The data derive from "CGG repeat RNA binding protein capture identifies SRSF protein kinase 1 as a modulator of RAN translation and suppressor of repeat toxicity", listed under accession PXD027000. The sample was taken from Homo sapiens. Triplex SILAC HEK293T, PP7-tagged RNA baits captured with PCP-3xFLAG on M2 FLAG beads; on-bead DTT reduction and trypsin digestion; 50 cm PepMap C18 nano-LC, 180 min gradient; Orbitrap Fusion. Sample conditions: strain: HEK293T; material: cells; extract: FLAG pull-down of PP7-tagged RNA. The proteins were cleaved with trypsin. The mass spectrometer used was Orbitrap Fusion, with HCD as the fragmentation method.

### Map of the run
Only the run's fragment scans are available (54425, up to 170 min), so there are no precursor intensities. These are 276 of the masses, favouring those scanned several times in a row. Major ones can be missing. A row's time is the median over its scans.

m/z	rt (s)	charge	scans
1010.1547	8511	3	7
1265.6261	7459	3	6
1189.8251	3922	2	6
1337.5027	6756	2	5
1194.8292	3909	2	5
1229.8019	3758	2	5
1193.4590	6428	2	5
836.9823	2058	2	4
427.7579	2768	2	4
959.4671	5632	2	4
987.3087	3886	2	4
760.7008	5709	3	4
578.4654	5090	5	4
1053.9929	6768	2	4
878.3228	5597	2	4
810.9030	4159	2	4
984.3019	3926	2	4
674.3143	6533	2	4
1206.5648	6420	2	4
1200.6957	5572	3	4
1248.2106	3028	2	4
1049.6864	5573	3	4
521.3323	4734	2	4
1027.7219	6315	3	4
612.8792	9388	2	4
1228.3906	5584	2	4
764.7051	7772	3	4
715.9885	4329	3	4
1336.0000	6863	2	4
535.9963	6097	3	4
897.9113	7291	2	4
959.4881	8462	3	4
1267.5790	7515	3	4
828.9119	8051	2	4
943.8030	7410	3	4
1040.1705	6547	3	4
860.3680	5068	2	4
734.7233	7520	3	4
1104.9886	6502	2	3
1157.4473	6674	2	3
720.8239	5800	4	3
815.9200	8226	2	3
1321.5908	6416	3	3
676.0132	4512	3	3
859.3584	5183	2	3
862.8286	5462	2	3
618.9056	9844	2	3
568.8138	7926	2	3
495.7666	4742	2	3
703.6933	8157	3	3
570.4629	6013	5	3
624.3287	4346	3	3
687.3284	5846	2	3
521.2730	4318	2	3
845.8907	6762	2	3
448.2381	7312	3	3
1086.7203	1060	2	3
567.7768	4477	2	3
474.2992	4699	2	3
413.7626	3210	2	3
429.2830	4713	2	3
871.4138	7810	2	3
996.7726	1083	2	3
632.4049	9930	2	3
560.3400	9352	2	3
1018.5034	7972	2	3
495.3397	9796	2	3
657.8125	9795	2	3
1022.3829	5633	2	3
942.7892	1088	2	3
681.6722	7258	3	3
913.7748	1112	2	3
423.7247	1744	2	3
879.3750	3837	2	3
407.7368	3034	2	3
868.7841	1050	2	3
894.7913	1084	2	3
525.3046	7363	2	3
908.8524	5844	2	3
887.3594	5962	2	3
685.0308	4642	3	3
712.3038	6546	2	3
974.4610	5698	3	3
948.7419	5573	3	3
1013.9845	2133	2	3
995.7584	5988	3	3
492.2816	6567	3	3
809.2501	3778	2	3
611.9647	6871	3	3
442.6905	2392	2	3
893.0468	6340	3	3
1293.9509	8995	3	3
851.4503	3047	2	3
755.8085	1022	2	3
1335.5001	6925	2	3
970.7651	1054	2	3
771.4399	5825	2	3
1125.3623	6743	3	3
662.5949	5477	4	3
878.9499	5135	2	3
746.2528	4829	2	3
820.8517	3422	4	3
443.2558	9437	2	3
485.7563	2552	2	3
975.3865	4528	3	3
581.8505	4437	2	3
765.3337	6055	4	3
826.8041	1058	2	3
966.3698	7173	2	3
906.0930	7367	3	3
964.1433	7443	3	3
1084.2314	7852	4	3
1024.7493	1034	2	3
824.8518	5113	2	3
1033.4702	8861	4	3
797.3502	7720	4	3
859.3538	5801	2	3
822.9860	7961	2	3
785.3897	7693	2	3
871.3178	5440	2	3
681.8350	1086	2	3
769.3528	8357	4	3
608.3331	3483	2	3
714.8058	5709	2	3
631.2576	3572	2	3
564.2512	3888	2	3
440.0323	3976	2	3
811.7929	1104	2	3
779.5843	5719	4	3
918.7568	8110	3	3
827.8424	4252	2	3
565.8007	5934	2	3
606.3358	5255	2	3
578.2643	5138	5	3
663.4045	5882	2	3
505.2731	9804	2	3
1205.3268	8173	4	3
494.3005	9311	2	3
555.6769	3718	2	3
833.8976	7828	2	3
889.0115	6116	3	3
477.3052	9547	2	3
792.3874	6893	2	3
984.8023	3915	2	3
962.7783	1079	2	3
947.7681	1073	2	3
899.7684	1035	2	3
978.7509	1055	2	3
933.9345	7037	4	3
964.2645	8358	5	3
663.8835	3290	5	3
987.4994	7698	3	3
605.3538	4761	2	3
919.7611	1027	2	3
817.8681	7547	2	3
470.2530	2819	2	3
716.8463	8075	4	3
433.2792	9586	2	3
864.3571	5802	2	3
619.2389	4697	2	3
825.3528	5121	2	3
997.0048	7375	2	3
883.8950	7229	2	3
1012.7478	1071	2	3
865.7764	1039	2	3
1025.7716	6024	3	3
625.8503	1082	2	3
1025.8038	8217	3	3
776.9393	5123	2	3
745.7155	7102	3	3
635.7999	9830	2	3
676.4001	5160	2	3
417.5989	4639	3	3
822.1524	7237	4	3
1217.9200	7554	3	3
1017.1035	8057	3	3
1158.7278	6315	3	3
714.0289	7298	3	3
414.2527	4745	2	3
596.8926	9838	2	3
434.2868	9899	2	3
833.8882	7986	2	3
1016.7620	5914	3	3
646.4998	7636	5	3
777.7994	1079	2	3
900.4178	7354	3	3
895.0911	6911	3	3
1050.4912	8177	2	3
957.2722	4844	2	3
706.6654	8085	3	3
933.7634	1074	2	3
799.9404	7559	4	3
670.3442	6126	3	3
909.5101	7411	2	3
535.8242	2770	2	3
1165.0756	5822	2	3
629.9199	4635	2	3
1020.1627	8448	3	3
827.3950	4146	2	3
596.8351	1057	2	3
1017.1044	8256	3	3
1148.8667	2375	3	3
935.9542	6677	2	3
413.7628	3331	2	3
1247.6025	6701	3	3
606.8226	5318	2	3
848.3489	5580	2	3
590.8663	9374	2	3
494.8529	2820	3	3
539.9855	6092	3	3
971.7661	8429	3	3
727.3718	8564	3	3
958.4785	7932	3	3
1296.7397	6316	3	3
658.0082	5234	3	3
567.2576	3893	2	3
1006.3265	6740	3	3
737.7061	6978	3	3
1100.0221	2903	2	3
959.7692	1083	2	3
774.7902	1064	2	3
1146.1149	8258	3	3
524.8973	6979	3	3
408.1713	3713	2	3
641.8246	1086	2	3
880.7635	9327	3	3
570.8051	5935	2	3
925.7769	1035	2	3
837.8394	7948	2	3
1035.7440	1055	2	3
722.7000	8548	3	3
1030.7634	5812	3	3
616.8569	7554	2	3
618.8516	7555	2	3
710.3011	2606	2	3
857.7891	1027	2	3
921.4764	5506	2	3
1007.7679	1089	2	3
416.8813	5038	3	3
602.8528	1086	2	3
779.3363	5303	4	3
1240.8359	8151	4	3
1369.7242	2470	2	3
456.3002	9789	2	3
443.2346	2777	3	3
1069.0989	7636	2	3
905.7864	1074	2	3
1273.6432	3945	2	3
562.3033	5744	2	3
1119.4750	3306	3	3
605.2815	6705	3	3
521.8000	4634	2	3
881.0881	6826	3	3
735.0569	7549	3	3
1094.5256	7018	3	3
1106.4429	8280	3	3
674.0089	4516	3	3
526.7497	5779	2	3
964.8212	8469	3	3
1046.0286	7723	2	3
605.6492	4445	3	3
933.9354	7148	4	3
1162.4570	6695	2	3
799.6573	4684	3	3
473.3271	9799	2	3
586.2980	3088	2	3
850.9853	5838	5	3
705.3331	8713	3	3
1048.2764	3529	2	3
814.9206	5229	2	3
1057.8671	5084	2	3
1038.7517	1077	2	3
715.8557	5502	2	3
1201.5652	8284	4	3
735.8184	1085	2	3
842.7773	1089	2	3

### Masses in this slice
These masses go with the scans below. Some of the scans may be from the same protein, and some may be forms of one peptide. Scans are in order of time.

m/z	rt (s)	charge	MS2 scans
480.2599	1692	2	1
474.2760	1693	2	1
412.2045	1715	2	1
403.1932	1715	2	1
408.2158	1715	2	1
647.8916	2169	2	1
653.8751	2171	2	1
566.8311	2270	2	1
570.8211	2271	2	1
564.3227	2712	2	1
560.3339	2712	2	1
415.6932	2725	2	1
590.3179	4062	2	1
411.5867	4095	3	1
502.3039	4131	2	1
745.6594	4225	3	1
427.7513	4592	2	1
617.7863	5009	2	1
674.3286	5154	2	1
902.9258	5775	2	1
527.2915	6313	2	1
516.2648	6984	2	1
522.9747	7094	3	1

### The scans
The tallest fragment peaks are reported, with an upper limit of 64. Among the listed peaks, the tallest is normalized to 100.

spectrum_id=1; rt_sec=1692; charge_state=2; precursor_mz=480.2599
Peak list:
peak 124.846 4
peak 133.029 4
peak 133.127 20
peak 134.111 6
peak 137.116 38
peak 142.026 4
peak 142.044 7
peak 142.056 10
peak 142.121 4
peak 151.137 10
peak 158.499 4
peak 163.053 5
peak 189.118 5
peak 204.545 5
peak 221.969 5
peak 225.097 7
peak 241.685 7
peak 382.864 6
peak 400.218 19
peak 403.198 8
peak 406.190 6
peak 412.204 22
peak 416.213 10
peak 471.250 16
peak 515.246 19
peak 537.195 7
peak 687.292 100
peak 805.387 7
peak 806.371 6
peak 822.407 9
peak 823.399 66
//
Annotated peaks: y3 = 400.22, y7-H2O 2+ = 403.20, y7 2+ = 412.20, prec-H2O 2+ = 471.25, y4 = 515.25, y6 = 687.29, y7-H2O = 805.39, y7-NH3 = 806.37, y7 = 823.40
Possible identities:
* K[+8.0142]K[+8.0142]GDDQSR[+10.0083] - 0.99
Source protein: T-complex protein 1 subunit gamma (CCT3, P49368)

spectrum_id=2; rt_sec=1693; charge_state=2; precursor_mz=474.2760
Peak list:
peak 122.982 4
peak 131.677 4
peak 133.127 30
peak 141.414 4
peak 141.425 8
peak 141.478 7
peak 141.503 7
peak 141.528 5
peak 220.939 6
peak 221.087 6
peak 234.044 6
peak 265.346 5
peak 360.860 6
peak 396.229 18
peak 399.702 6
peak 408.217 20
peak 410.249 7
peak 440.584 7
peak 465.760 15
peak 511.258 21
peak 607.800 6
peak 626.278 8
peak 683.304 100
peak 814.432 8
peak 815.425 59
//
Annotated peaks: y3 = 396.23, y7-NH3 2+ = 399.70, y7 2+ = 408.22, prec-NH3 2+ = 465.76, y4 = 511.26, y5 = 626.28, y6 = 683.30, y7 = 815.43
Possible identities:
* K[+4.0251]K[+4.0251]GDDQSR[+6.0201] - 0.99
Source protein: T-complex protein 1 subunit gamma (CCT3, P49368)

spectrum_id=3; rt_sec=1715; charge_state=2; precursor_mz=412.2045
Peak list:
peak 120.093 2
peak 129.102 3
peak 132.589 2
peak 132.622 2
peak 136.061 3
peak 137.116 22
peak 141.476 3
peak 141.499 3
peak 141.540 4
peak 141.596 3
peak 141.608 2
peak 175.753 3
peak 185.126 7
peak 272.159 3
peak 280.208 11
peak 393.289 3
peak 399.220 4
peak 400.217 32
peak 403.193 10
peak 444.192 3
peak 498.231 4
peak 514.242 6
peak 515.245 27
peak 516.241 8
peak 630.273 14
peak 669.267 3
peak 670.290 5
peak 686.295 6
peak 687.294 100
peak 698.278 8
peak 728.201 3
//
Compared with scan 1, the neutral mass is about 136.11 Da lighter. Recurring here: that scan's y3, y4 and y6.
Annotated peaks: y1 = 185.13, y2 = 272.16, y3 = 400.22, y4 = 515.25, y5 = 630.27, y6 = 687.29
Possible identities:
* K[+8.0142]GDDQSR[+10.0083] - 0.99
Source protein: T-complex protein 1 subunit gamma (CCT3, P49368)

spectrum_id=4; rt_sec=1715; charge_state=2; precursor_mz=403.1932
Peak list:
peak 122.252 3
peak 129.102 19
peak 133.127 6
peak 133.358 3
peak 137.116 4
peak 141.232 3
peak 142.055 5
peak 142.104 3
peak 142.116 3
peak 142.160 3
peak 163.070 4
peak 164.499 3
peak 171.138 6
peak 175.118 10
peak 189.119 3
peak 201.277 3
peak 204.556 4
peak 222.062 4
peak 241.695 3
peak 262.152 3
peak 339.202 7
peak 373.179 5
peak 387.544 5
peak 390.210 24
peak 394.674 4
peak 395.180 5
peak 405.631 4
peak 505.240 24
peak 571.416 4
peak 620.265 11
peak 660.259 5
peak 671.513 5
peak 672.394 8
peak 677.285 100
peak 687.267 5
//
Annotated peaks: y1 = 175.12, y2 = 262.15, y3-NH3 = 373.18, y3 = 390.21, y4 = 505.24, y5 = 620.27, y6-NH3 = 660.26, y6 = 677.29
Possible identities:
* KGDDQSR - 0.99
Source protein: T-complex protein 1 subunit gamma (CCT3, P49368)

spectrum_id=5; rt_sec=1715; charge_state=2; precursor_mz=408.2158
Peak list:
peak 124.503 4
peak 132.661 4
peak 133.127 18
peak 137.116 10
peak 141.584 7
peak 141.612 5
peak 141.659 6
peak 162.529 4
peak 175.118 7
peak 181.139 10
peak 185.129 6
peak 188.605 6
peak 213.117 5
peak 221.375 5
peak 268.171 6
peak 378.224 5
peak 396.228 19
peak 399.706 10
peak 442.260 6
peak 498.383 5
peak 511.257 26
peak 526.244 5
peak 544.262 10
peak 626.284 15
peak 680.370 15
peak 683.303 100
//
Against scan 2, the neutral mass is about 132.12 Da lighter. Shared peaks include that scan's y3, y4, y5 and y6.
Annotated peaks: y1 = 181.14, y2 = 268.17, y3 = 396.23, prec-NH3 2+ = 399.71, y4 = 511.26, y5 = 626.28, y6 = 683.30
Possible identities:
* K[+4.0251]GDDQSR[+6.0201] - 0.99
Source protein: T-complex protein 1 subunit gamma (CCT3, P49368)

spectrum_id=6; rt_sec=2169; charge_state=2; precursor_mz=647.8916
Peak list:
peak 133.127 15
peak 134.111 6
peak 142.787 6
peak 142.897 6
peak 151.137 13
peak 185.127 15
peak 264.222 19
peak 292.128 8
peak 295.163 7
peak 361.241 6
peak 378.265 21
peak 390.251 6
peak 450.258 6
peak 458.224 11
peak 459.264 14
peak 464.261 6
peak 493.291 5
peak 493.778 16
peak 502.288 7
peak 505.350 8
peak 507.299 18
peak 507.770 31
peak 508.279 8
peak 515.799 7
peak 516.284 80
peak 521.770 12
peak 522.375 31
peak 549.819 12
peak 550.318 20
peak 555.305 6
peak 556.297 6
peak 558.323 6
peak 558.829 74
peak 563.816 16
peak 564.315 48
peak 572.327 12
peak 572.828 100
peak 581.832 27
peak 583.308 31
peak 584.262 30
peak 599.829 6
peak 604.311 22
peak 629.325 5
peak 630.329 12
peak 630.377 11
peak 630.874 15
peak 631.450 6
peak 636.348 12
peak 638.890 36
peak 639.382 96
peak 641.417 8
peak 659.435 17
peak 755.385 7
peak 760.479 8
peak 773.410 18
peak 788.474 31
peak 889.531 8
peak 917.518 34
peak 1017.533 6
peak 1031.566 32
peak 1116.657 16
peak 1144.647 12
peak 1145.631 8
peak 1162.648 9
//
Annotated peaks: y1-H2O = 133.13, y1-NH3 = 134.11, y1 = 151.14, y2 = 264.22, y3-NH3 = 361.24, y3 = 378.27, b3 = 390.25, b7-H2O 2+ = 450.26, b7 2+ = 459.26, b4-NH3 = 505.35, b8-NH3 2+ = 507.77, b8 2+ = 516.28, b4 = 522.38, y9-NH3 2+ = 558.32, b9-H2O 2+ = 563.82, b9-NH3 2+ = 564.32, b9 2+ = 572.83, y5 = 636.35, prec-H2O 2+ = 638.89, prec-NH3 2+ = 639.38, b5-H2O = 641.42, b5 = 659.44, a6 = 760.48, y6 = 773.41, b6 = 788.47, b7 = 917.52, b8 = 1031.57, a9 = 1116.66, b9 = 1144.65
Possible identities:
* R[+6.0201]LNK[+4.0251]HEENLK[+4.0251] - 0.99
Source protein: Large ribosomal subunit protein uL29 (RPL35, P42766)

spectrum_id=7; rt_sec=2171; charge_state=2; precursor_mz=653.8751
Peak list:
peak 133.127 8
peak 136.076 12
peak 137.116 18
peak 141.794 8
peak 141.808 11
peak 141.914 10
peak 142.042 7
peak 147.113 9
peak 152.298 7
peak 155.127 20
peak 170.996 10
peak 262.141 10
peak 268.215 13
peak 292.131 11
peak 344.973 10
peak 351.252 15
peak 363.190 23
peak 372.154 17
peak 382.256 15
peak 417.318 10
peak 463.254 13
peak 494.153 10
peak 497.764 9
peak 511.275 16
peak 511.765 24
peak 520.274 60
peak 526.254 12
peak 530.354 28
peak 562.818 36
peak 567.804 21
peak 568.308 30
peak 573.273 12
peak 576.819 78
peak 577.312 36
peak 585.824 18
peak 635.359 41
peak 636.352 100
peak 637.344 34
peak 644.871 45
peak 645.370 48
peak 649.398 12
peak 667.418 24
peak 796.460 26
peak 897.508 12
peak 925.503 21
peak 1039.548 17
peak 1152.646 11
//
Annotated peaks: y1-H2O = 137.12, y1 = 155.13, y2 = 268.22, y3 = 382.26, b7 2+ = 463.25, b8-H2O 2+ = 511.28, b8-NH3 2+ = 511.77, b8 2+ = 520.27, b4 = 530.35, b9-H2O 2+ = 567.80, b9-NH3 2+ = 568.31, b9 2+ = 576.82, prec-H2O 2+ = 644.87, prec-NH3 2+ = 645.37, b5-H2O = 649.40, b5 = 667.42, b6 = 796.46, a7 = 897.51, b7 = 925.50, b8 = 1039.55, b9 = 1152.65
Possible identities:
* R[+10.0083]LNK[+8.0142]HEENLK[+8.0142] - 0.99
Source protein: Large ribosomal subunit protein uL29 (RPL35, P42766)

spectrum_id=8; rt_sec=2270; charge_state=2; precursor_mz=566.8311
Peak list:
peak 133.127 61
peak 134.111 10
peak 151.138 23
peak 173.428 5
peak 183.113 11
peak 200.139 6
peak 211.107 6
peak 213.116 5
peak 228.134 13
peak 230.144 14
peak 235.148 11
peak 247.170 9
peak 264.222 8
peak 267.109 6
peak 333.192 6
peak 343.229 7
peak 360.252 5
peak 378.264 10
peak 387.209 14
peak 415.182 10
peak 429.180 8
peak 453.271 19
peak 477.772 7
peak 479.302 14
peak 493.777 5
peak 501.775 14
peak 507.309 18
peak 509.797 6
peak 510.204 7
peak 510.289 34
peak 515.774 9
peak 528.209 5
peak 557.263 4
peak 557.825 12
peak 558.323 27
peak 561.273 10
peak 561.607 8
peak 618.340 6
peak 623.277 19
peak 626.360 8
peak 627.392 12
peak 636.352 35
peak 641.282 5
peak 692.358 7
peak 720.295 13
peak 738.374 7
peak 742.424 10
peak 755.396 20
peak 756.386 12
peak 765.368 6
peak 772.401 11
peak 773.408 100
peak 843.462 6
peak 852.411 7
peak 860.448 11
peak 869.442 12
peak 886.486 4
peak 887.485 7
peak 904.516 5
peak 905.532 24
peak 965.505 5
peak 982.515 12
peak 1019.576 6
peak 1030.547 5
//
Compared with scan 6, this peptide measures about 162.12 Da lighter. Recurring here: scan 6's y1, y2, y3, y5 and y6. Moved by the same mass: that scan's b3 to 228.13 (b2 here), b4 to 360.25 (b3 here), b6 to 626.36 (b5 here), b7 to 755.40 (b6 here), b8 to 869.44 (b7 here).
Annotated peaks: y1-H2O = 133.13, y1-NH3 = 134.11, y1 = 151.14, a2 = 200.14, b2-NH3 = 211.11, b2 = 228.13, internal-NK[+4.0251] = 247.17, y2 = 264.22, internal-HE = 267.11, b3-NH3 = 343.23, b3 = 360.25, y3 = 378.26, y6 2+ = 387.21, y7 2+ = 453.27, b4-H2O = 479.30, y8-NH3 2+ = 501.78, y4 = 507.31, y8 2+ = 510.29, prec-H2O 2+ = 557.83, prec-NH3 2+ = 558.32, y5-H2O = 618.34, b5 = 626.36, y5 = 636.35, b6-NH3 = 738.37, b6 = 755.40, y6-NH3 = 756.39, y6 = 773.41, b7-NH3 = 852.41, b7 = 869.44, y7 = 905.53, b8-NH3 = 965.51, b8 = 982.52, y8 = 1019.58
Possible identities:
* LNK[+4.0251]HEENLK[+4.0251] - 0.99
Source protein: Large ribosomal subunit protein uL29 (RPL35, P42766)

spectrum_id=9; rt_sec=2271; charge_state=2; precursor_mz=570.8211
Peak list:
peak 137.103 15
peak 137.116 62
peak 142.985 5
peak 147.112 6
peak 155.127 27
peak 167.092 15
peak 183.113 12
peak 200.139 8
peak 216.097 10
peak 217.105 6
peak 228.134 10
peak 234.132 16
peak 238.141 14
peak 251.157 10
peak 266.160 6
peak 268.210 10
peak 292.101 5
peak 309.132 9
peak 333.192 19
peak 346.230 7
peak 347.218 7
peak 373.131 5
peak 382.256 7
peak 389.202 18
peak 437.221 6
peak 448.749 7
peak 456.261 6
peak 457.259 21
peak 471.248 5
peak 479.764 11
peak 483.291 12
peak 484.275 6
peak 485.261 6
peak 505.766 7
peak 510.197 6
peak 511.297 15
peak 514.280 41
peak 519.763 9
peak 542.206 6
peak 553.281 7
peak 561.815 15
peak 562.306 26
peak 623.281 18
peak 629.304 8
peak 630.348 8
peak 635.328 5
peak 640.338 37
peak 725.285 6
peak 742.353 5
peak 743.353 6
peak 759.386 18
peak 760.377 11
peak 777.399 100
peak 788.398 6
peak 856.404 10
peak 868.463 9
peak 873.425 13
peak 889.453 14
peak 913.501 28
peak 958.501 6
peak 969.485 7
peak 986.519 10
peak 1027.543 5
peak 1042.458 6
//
Against scan 8, the neutral mass is about 7.98 Da heavier. Shared peaks include that scan's b2. Moved by the same mass, divided by the ion's charge: scan 8's y7 to 913.50, y7 2+ to 457.26, y8 to 1027.54, y8 2+ to 514.28.
Annotated peaks: y1-H2O = 137.12, y1 = 155.13, a2 = 200.14, b2 = 228.13, b4 2+ = 251.16, y2 = 268.21, b3-H2O = 346.23, b3-NH3 = 347.22, y3 = 382.26, y6 2+ = 389.20, b7 2+ = 437.22, y7-NH3 2+ = 448.75, y7 2+ = 457.26, b4-H2O = 483.29, b4-NH3 = 484.28, y8-NH3 2+ = 505.77, internal-HEEN = 510.20, y4 = 511.30, y8 2+ = 514.28, prec-H2O 2+ = 561.82, prec-NH3 2+ = 562.31, b5 = 630.35, y5 = 640.34, b6-NH3 = 742.35, b6 = 759.39, y6-NH3 = 760.38, y6 = 777.40, b7-NH3 = 856.40, b7 = 873.43, y7 = 913.50, b8-NH3 = 969.49, b8 = 986.52, y8 = 1027.54
Possible identities:
* LNK[+8.0142]HEENLK[+8.0142] - 0.99
Source protein: Large ribosomal subunit protein uL29 (RPL35, P42766)

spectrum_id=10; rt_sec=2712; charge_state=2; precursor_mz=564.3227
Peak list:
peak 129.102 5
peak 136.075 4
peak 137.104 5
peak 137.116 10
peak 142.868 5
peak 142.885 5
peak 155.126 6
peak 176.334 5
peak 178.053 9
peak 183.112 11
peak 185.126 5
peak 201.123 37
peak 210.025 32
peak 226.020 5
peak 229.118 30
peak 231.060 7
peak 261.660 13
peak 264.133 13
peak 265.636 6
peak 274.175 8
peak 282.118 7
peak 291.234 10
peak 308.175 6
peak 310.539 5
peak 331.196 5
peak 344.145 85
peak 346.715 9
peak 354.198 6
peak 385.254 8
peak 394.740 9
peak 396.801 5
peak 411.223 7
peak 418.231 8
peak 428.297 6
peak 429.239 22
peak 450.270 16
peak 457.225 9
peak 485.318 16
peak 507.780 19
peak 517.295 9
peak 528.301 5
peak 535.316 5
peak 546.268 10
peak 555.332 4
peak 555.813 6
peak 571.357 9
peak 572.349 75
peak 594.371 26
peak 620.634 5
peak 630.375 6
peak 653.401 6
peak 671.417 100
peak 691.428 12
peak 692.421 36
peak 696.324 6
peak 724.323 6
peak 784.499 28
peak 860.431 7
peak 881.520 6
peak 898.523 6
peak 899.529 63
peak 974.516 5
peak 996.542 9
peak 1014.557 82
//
Annotated peaks: y1-H2O = 137.12, y1 = 155.13, a2 = 201.12, b2 = 229.12, internal-DD = 231.06, internal-HK[+8.0142] = 274.18, internal-SGH = 282.12, y2 = 291.23, internal-GHK[+8.0142] = 331.20, b3 = 344.15, internal-SGHK[+8.0142] = 418.23, y3 = 428.30, y8 2+ = 450.27, b4 = 457.23, y4 = 485.32, y9 2+ = 507.78, y5-NH3 = 555.33, prec-NH3 2+ = 555.81, y5 = 572.35, y6-H2O = 653.40, y6 = 671.42, y7 = 784.50, y8-H2O = 881.52, y8 = 899.53, y9-H2O = 996.54, y9 = 1014.56
Possible identities:
* IDDIVSGHK[+8.0142]K[+8.0142] - 0.99
Source protein: T-complex protein 1 subunit gamma (CCT3, P49368)

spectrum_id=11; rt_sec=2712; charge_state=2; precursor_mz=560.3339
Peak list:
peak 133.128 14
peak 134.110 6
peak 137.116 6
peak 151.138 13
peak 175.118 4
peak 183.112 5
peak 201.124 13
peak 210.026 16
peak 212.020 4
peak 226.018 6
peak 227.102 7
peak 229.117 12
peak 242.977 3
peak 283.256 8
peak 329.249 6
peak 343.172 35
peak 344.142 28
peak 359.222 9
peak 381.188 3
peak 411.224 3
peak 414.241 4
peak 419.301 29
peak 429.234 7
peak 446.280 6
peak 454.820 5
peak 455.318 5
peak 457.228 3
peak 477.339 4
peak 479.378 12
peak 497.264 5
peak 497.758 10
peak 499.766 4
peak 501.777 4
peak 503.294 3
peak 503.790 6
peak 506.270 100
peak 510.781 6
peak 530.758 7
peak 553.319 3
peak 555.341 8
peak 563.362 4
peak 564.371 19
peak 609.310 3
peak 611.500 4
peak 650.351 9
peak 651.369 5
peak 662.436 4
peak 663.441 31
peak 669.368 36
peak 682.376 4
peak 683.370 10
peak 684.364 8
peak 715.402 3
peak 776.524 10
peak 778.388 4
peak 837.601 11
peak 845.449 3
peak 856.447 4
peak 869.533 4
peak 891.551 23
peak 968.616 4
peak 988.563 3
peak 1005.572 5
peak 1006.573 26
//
Relative to scan 10, this peptide measures about 7.98 Da lighter. Shared peaks include scan 10's b2, b3 and b4. Moved by the same mass: scan 10's y2 to 283.26, y4 to 477.34, y5 to 564.37, y6 to 663.44, y7 to 776.52.
Annotated peaks: y1-H2O = 133.13, y1-NH3 = 134.11, y1 = 151.14, a2 = 201.12, b2 = 229.12, y2 = 283.26, b3 = 344.14, internal-VSGH = 381.19, internal-SGHK[+4.0251] = 414.24, a4 = 429.23, y8 2+ = 446.28, b4 = 457.23, y4 = 477.34, y9 2+ = 503.79, y5 = 564.37, y6 = 663.44, y7 = 776.52, y8 = 891.55, y9-H2O = 988.56, y9 = 1006.57
Possible identities:
* IDDIVSGHK[+4.0251]K[+4.0251] - 0.99
Source protein: T-complex protein 1 subunit gamma (CCT3, P49368)

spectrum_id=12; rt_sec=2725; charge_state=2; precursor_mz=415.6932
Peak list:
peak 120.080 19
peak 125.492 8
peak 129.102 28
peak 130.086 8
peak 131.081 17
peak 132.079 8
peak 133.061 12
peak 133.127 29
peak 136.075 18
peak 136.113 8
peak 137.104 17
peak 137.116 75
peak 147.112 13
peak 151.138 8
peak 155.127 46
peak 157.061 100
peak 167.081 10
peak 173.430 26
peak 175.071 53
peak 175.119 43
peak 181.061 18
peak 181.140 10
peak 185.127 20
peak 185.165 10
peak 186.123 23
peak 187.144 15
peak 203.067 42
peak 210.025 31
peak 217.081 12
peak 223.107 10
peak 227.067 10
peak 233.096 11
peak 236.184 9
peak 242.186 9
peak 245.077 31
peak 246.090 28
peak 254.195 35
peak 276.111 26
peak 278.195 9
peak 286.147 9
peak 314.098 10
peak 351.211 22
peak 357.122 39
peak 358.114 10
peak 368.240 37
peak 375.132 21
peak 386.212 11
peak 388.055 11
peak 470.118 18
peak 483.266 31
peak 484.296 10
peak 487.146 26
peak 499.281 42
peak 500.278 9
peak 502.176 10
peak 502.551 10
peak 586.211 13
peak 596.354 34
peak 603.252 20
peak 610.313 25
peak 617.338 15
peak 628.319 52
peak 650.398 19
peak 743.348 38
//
Annotated peaks: y1-H2O = 137.12, y1 = 155.13, a2 = 175.07, b2 = 203.07, y2-H2O = 236.18, y2 = 254.20, b3-H2O = 314.10, y3-NH3 = 351.21, internal-EMN-H2O = 357.12, y3 = 368.24, internal-EMN = 375.13, y4 = 499.28, y5-H2O = 610.31, y5 = 628.32, y6 = 743.35
Possible identities:
* SDEMNVK[+8.0142] - 0.99
Source protein: Myosin light polypeptide 6 (MYL6, P60660)

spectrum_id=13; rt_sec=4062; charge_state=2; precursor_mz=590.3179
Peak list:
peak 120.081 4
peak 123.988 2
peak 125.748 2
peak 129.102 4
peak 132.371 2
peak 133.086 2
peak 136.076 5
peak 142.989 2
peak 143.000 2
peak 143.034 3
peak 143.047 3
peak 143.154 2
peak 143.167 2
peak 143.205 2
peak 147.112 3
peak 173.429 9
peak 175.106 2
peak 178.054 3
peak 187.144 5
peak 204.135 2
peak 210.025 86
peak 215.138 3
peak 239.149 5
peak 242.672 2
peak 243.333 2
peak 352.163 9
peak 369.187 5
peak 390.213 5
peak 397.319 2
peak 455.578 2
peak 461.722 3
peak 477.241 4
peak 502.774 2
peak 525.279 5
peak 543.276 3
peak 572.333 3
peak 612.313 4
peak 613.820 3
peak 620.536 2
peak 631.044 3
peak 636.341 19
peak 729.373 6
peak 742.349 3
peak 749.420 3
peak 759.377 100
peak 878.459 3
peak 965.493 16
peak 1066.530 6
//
Annotated peaks: a2 = 187.14, b2 = 215.14, y5 = 636.34, y6 = 749.42, y7 = 878.46, y8 = 965.49, y9 = 1066.53
Possible identities:
* ITSEIPQTER[+6.0201] - 0.75
Source protein: SAP domain-containing ribonucleoprotein (SARNP, P82979), if the peptide is right

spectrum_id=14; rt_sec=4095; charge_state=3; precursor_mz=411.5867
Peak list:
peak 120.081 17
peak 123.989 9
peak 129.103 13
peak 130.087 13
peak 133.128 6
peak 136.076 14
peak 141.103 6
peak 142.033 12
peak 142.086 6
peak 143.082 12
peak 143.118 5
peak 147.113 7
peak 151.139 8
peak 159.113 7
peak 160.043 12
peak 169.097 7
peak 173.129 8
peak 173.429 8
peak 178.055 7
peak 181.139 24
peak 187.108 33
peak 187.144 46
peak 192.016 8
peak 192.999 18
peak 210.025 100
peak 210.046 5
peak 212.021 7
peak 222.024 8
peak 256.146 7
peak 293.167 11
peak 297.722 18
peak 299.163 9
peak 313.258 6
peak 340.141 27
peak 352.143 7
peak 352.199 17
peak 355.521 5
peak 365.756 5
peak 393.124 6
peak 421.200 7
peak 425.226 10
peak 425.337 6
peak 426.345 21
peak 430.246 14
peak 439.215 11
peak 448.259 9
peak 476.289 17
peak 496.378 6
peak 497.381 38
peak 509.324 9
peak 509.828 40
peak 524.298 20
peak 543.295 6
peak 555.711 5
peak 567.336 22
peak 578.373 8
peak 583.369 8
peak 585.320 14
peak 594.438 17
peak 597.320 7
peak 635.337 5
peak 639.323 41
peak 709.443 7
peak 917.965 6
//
Annotated peaks: imm(F) = 120.08, y1 = 181.14, a2 = 187.11, y5 2+ = 297.72, y2 = 313.26, internal-FR[+6.0201]D = 425.23, y3 = 426.35, y4 = 497.38, y8 2+ = 509.83, b4 = 524.30, y5 = 594.44, b5 = 639.32
Possible identities:
* DVFR[+6.0201]DPALK[+4.0251]R[+6.0201] - 0.99
Source protein: Large ribosomal subunit protein eL27 (RPL27, P61353)

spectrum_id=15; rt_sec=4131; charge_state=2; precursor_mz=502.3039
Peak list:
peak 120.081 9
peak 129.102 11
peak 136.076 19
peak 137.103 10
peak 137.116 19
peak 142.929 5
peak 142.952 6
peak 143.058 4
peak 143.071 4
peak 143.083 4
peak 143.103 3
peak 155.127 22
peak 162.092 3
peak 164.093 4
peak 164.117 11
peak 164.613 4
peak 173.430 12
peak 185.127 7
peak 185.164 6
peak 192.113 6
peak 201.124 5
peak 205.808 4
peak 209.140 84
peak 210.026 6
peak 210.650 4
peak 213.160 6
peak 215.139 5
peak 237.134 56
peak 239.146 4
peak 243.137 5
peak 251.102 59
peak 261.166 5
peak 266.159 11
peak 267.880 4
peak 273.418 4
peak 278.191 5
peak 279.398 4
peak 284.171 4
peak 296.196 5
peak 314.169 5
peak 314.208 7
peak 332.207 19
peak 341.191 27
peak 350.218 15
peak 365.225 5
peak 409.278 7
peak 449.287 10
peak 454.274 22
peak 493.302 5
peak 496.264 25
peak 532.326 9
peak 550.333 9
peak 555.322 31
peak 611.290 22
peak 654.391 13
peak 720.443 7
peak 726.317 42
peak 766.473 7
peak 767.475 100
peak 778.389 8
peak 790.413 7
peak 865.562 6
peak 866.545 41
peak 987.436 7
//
Annotated peaks: y1-H2O = 137.12, y1 = 155.13, internal-VL-CO = 185.16, internal-VT = 201.12, a2 = 209.14, internal-VL = 213.16, internal-TL = 215.14, b2 = 237.13, y2-H2O = 266.16, y2 = 284.17, internal-LVT-H2O = 296.20, internal-LVT = 314.21, y3 = 341.19, b3 = 350.22, b4 = 449.29, y4 = 454.27, prec-H2O 2+ = 493.30, b5-H2O = 532.33, b5 = 550.33, y5 = 555.32, y6 = 654.39, b7 = 720.44, y7 = 767.48, y8 = 866.55
Possible identities:
* HVLVTLGEK[+8.0142] - 0.99
Source protein: Myosin light polypeptide 6 (MYL6, P60660)

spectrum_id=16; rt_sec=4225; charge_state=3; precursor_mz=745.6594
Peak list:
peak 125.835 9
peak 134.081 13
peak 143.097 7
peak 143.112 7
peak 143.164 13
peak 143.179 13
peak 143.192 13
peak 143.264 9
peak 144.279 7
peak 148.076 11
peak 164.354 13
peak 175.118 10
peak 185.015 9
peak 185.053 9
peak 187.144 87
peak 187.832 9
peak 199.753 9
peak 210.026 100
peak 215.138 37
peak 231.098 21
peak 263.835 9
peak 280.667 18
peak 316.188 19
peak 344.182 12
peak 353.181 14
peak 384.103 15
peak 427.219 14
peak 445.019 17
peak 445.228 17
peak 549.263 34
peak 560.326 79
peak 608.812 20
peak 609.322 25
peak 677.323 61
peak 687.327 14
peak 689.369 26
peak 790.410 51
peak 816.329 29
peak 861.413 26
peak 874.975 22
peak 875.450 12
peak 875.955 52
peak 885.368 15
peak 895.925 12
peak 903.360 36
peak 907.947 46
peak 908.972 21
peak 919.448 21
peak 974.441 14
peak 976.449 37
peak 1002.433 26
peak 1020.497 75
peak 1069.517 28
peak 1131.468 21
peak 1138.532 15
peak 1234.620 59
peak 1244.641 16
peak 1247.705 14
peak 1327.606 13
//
Annotated peaks: y5 2+ = 280.67, y5 = 560.33, y6 = 689.37, b6 = 816.33, y8 = 861.41, b7 = 903.36, a8 = 974.44, y9 = 976.45, b8 = 1002.43, b9 = 1131.47
Possible identities:
* MR[+6.0201]EDYDSVEQDGDEPGPQR[+6.0201] - 0.90
Source protein: RNA-binding protein 8A (RBM8A, Q9Y5S9)

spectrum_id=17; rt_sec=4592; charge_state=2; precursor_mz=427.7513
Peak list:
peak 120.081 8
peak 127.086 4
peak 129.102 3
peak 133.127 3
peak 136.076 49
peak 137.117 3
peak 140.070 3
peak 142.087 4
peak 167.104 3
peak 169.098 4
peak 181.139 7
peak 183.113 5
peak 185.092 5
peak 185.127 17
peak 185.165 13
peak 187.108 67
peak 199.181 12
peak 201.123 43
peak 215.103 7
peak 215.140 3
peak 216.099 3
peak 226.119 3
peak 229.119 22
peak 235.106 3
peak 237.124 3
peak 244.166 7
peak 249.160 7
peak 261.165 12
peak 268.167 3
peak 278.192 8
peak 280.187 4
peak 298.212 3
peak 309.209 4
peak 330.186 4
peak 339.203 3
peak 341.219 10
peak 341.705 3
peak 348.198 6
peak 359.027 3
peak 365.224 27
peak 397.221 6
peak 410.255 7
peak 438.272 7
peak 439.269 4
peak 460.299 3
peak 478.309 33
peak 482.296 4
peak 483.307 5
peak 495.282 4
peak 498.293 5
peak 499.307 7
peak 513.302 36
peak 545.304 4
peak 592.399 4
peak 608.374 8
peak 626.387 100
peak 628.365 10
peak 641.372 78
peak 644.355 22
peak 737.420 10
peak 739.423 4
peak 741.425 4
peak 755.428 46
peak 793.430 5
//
Annotated peaks: y1 = 185.13, a2 = 201.12, b2 = 229.12, y2 = 298.21, y4 = 513.30, y5-H2O = 608.37, y5 = 626.39, y6-H2O = 737.42, y6 = 755.43
Possible identities:
* VELSQLR[+10.0083] - 0.99
Source protein: Large ribosomal subunit protein uL29 (RPL35, P42766) (or a close relative)

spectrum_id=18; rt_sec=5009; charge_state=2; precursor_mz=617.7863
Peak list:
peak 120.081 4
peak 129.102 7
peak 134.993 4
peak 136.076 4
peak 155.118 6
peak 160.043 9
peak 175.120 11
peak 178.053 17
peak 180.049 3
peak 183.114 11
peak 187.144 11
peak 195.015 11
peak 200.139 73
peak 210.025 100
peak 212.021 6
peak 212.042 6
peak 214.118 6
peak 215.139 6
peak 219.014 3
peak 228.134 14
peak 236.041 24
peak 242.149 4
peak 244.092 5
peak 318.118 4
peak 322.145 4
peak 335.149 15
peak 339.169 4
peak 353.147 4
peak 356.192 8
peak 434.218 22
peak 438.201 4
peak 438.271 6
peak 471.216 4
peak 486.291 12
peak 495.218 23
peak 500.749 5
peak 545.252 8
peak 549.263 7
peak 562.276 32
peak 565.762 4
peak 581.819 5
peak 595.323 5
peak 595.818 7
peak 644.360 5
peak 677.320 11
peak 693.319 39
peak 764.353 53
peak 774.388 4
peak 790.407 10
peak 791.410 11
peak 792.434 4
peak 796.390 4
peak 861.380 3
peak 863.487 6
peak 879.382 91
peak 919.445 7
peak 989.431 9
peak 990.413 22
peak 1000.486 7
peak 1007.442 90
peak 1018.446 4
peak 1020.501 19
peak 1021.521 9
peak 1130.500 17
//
Annotated peaks: y1 = 175.12, a2 = 200.14, b2 = 228.13, internal-LQ = 242.15, internal-QD = 244.09, y2-NH3 = 318.12, y2 = 335.15, b3-NH3 = 339.17, b3 = 356.19, y3 = 434.22, b4 = 471.22, y8-H2O 2+ = 495.22, y4-NH3 = 545.25, y4 = 562.28, y5 = 693.32, y6 = 764.35, y7-H2O = 861.38, y7 = 879.38, y8-H2O = 989.43, y8-NH3 = 990.41, y8 = 1007.44
Possible identities:
* NLQDAMQVC[+57.0215]R - 0.99
Source protein: T-complex protein 1 subunit gamma (CCT3, P49368)

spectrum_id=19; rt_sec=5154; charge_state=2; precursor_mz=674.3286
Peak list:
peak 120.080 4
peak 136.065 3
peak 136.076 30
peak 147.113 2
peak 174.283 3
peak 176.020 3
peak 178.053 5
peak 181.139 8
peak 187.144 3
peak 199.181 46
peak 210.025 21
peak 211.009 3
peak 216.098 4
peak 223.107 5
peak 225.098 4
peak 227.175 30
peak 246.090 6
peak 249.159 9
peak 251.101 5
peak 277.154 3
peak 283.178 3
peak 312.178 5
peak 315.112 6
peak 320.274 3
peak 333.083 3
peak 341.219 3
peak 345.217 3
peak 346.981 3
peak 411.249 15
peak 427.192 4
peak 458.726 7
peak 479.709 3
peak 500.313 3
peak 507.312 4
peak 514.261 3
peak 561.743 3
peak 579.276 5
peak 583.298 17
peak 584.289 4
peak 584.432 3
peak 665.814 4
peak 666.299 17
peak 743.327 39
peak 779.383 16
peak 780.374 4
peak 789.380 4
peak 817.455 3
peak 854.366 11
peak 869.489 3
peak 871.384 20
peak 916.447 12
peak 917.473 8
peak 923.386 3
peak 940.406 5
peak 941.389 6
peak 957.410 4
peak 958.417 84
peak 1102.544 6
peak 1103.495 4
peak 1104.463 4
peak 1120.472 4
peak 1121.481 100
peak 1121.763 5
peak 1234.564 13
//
Annotated peaks: imm(Y) = 136.08, y1 = 181.14, a2 = 199.18, internal-SQ = 216.10, internal-YS-CO = 223.11, b2 = 227.18, internal-LY-CO = 249.16, internal-YS = 251.10, internal-LY = 277.15, y2 = 312.18, internal-C[+57.0215]GD = 333.08, y3 = 411.25, y7-H2O 2+ = 427.19, y8 2+ = 479.71, y5 = 583.30, prec-NH3 2+ = 665.81, y6 = 743.33, y7-NH3 = 854.37, y7 = 871.38, y8-H2O = 940.41, y8-NH3 = 941.39, y8 = 958.42, y9-NH3 = 1104.46, y9 = 1121.48, y10 = 1234.56
Possible identities:
* ILYSQC[+57.0215]GDVMR[+6.0201] - 0.99
Source protein: Myosin light polypeptide 6 (MYL6, P60660) (or a close relative)

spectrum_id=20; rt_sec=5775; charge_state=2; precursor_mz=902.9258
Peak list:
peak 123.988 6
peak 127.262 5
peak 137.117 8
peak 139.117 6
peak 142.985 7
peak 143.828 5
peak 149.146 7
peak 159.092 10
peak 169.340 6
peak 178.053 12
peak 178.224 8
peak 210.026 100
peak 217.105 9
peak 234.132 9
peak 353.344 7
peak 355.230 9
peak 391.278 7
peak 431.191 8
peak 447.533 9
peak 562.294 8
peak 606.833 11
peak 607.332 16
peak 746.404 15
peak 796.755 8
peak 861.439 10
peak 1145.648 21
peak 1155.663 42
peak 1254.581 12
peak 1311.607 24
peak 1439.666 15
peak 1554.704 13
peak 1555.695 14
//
Annotated peaks: b2-NH3 = 234.13, y3 = 355.23, y6 = 746.40, y7 = 861.44, y10 = 1254.58, y11 = 1311.61, y12 = 1439.67, y13 = 1554.70, y13 iso1 = 1555.70
Possible identities:
* NK[+8.0142]DQGTYEDYVEGLR[+10.0083] - 0.99
Source protein: Myosin light polypeptide 6 (MYL6, P60660)

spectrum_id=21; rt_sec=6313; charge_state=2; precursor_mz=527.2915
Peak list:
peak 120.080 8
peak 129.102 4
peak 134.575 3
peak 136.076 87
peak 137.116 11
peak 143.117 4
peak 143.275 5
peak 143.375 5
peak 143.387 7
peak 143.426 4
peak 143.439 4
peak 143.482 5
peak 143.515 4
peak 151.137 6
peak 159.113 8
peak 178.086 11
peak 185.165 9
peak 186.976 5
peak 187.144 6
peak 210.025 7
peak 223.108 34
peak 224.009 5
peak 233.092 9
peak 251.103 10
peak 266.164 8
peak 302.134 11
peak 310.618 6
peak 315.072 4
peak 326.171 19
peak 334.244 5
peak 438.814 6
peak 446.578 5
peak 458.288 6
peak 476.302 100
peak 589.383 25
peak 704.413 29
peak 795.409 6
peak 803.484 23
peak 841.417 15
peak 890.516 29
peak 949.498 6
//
Annotated peaks: imm(Y) = 136.08, y1 = 151.14, a2 = 223.11, b2-H2O = 233.09, b2 = 251.10, y2 = 266.16, internal-SVD = 302.13, internal-DIP = 326.17, y4-H2O = 458.29, y4 = 476.30, y5 = 589.38, y6 = 704.41, y7 = 803.48, y8 = 890.52
Possible identities:
* YSVDIPLDK[+4.0251] - 0.99
Source protein: Large ribosomal subunit protein eL27 (RPL27, P61353)

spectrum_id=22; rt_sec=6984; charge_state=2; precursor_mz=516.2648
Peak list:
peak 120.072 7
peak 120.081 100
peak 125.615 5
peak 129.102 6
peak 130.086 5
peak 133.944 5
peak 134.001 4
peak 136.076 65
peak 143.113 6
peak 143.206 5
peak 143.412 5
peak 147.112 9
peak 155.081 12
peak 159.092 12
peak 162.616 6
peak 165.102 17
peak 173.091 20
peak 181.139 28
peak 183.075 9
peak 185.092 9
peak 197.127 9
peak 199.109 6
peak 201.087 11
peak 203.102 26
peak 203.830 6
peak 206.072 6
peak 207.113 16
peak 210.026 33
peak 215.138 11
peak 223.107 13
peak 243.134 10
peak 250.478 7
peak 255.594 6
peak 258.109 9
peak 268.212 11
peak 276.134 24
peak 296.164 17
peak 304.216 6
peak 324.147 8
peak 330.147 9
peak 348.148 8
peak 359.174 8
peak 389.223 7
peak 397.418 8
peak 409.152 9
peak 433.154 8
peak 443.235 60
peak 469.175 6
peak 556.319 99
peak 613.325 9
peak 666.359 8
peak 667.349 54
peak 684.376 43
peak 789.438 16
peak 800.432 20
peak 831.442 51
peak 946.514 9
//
Annotated peaks: imm(F) = 120.08, a2 = 173.09, y1 = 181.14, b2-H2O = 183.08, b2 = 201.09, internal-FQ = 276.13, y2 = 296.16, b3-H2O = 330.15, y3 = 443.24, y4 = 556.32, y5-H2O = 666.36, y5-NH3 = 667.35, y5 = 684.38, y6 = 831.44
Possible identities:
* EAFQLFDR[+6.0201] - 0.99
Source protein: Myosin light polypeptide 6 (MYL6, P60660)

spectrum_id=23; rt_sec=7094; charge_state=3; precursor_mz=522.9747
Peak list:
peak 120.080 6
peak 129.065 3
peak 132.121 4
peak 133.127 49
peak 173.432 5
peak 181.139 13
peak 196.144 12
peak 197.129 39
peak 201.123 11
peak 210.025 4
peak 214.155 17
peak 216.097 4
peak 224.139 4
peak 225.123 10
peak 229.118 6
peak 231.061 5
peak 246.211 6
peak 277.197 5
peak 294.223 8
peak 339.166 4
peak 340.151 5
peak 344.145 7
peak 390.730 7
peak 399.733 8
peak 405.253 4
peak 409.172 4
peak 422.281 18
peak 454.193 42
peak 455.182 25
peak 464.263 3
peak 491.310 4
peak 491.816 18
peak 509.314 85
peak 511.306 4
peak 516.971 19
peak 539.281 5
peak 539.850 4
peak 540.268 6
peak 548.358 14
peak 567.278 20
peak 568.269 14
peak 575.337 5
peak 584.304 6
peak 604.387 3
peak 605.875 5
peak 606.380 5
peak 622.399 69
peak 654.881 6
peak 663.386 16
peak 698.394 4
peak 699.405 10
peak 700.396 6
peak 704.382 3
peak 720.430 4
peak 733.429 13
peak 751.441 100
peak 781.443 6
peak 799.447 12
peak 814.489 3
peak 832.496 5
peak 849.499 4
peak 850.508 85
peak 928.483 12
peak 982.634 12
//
Annotated peaks: y1 = 181.14, internal-LS = 201.12, a2 = 214.16, internal-SQ = 216.10, b2-H2O = 224.14, b2-NH3 = 225.12, internal-LD = 229.12, internal-DD = 231.06, internal-LK[+4.0251] = 246.21, y2-NH3 = 277.20, y2 = 294.22, b3-H2O = 339.17, b3-NH3 = 340.15, internal-LDD = 344.15, b7-H2O 2+ = 399.73, y3-NH3 = 405.25, y3 = 422.28, b4-H2O = 454.19, b8-H2O 2+ = 464.26, y8 2+ = 491.82, y4 = 509.31, prec-H2O 3+ = 516.97, y9-NH3 2+ = 539.85, y9 2+ = 548.36, b5-H2O = 567.28, y5-H2O = 604.39, y10 2+ = 605.88, y10 2+ iso1 = 606.38, y5 = 622.40, y11 2+ = 663.39, y6-H2O = 733.43, y6 = 751.44, b7-NH3 = 799.45, y7-H2O = 832.50, y7 = 850.51, b8-NH3 = 928.48, y8 = 982.63
Possible identities:
* QLDDLK[+4.0251]VELSQLR[+6.0201] - 0.99
Source protein: Large ribosomal subunit protein uL29 (RPL35, P42766)

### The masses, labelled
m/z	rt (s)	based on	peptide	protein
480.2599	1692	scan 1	K[+8.0142]K[+8.0142]GDDQSR[+10.0083]	CCT3
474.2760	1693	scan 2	K[+4.0251]K[+4.0251]GDDQSR[+6.0201]	CCT3
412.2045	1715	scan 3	K[+8.0142]GDDQSR[+10.0083]	CCT3
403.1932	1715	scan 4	KGDDQSR	CCT3
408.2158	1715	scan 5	K[+4.0251]GDDQSR[+6.0201]	CCT3
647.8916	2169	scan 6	R[+6.0201]LNK[+4.0251]HEENLK[+4.0251]	RPL35
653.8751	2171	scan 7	R[+10.0083]LNK[+8.0142]HEENLK[+8.0142]	RPL35
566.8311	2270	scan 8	LNK[+4.0251]HEENLK[+4.0251]	RPL35
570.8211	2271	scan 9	LNK[+8.0142]HEENLK[+8.0142]	RPL35
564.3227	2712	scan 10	IDDIVSGHK[+8.0142]K[+8.0142]	CCT3
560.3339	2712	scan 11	IDDIVSGHK[+4.0251]K[+4.0251]	CCT3
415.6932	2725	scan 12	SDEMNVK[+8.0142]	MYL6
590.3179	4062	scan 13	ITSEIPQTER[+6.0201] (uncertain)	SARNP, if the peptide is right
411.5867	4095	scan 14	DVFR[+6.0201]DPALK[+4.0251]R[+6.0201]	RPL27
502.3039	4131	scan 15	HVLVTLGEK[+8.0142]	MYL6
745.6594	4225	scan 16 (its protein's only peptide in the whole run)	MR[+6.0201]EDYDSVEQDGDEPGPQR[+6.0201]	RBM8A (rests on one peptide)
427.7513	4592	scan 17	VELSQLR[+10.0083]	RPL35 (or a close relative)
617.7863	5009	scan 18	NLQDAMQVC[+57.0215]R	CCT3
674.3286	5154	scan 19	ILYSQC[+57.0215]GDVMR[+6.0201]	MYL6 (or a close relative)
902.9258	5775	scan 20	NK[+8.0142]DQGTYEDYVEGLR[+10.0083]	MYL6
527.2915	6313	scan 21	YSVDIPLDK[+4.0251]	RPL27
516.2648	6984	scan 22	EAFQLFDR[+6.0201]	MYL6
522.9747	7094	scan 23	QLDDLK[+4.0251]VELSQLR[+6.0201]	RPL35

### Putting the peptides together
- Scans 1, 2, 3, 4, 5, 10, 11 and 18: 4 peptides of T-complex protein 1 subunit gamma (CCT3, P49368). These scans cover residues 390-399 and 519-535 of its 545 residues.
- Scans 6, 7, 8, 9, 17 and 23: 4 peptides of Large ribosomal subunit protein uL29 (RPL35, P42766). These scans cover residues 20-32 and 94-103 of its 123 residues. 1 of the peptides could also come from a close relative.
- Scans 12, 15, 19, 20 and 22: 5 peptides of Myosin light polypeptide 6 (MYL6, P60660). These scans cover residues 14-21, 27-37, 57-63, 80-94 and 111-119 of its 151 residues. 1 of the peptides could also come from a close relative.
- Scans 14 and 21: 2 peptides of Large ribosomal subunit protein eL27 (RPL27, P61353). These scans cover residues 85-93 and 99-108 of its 136 residues.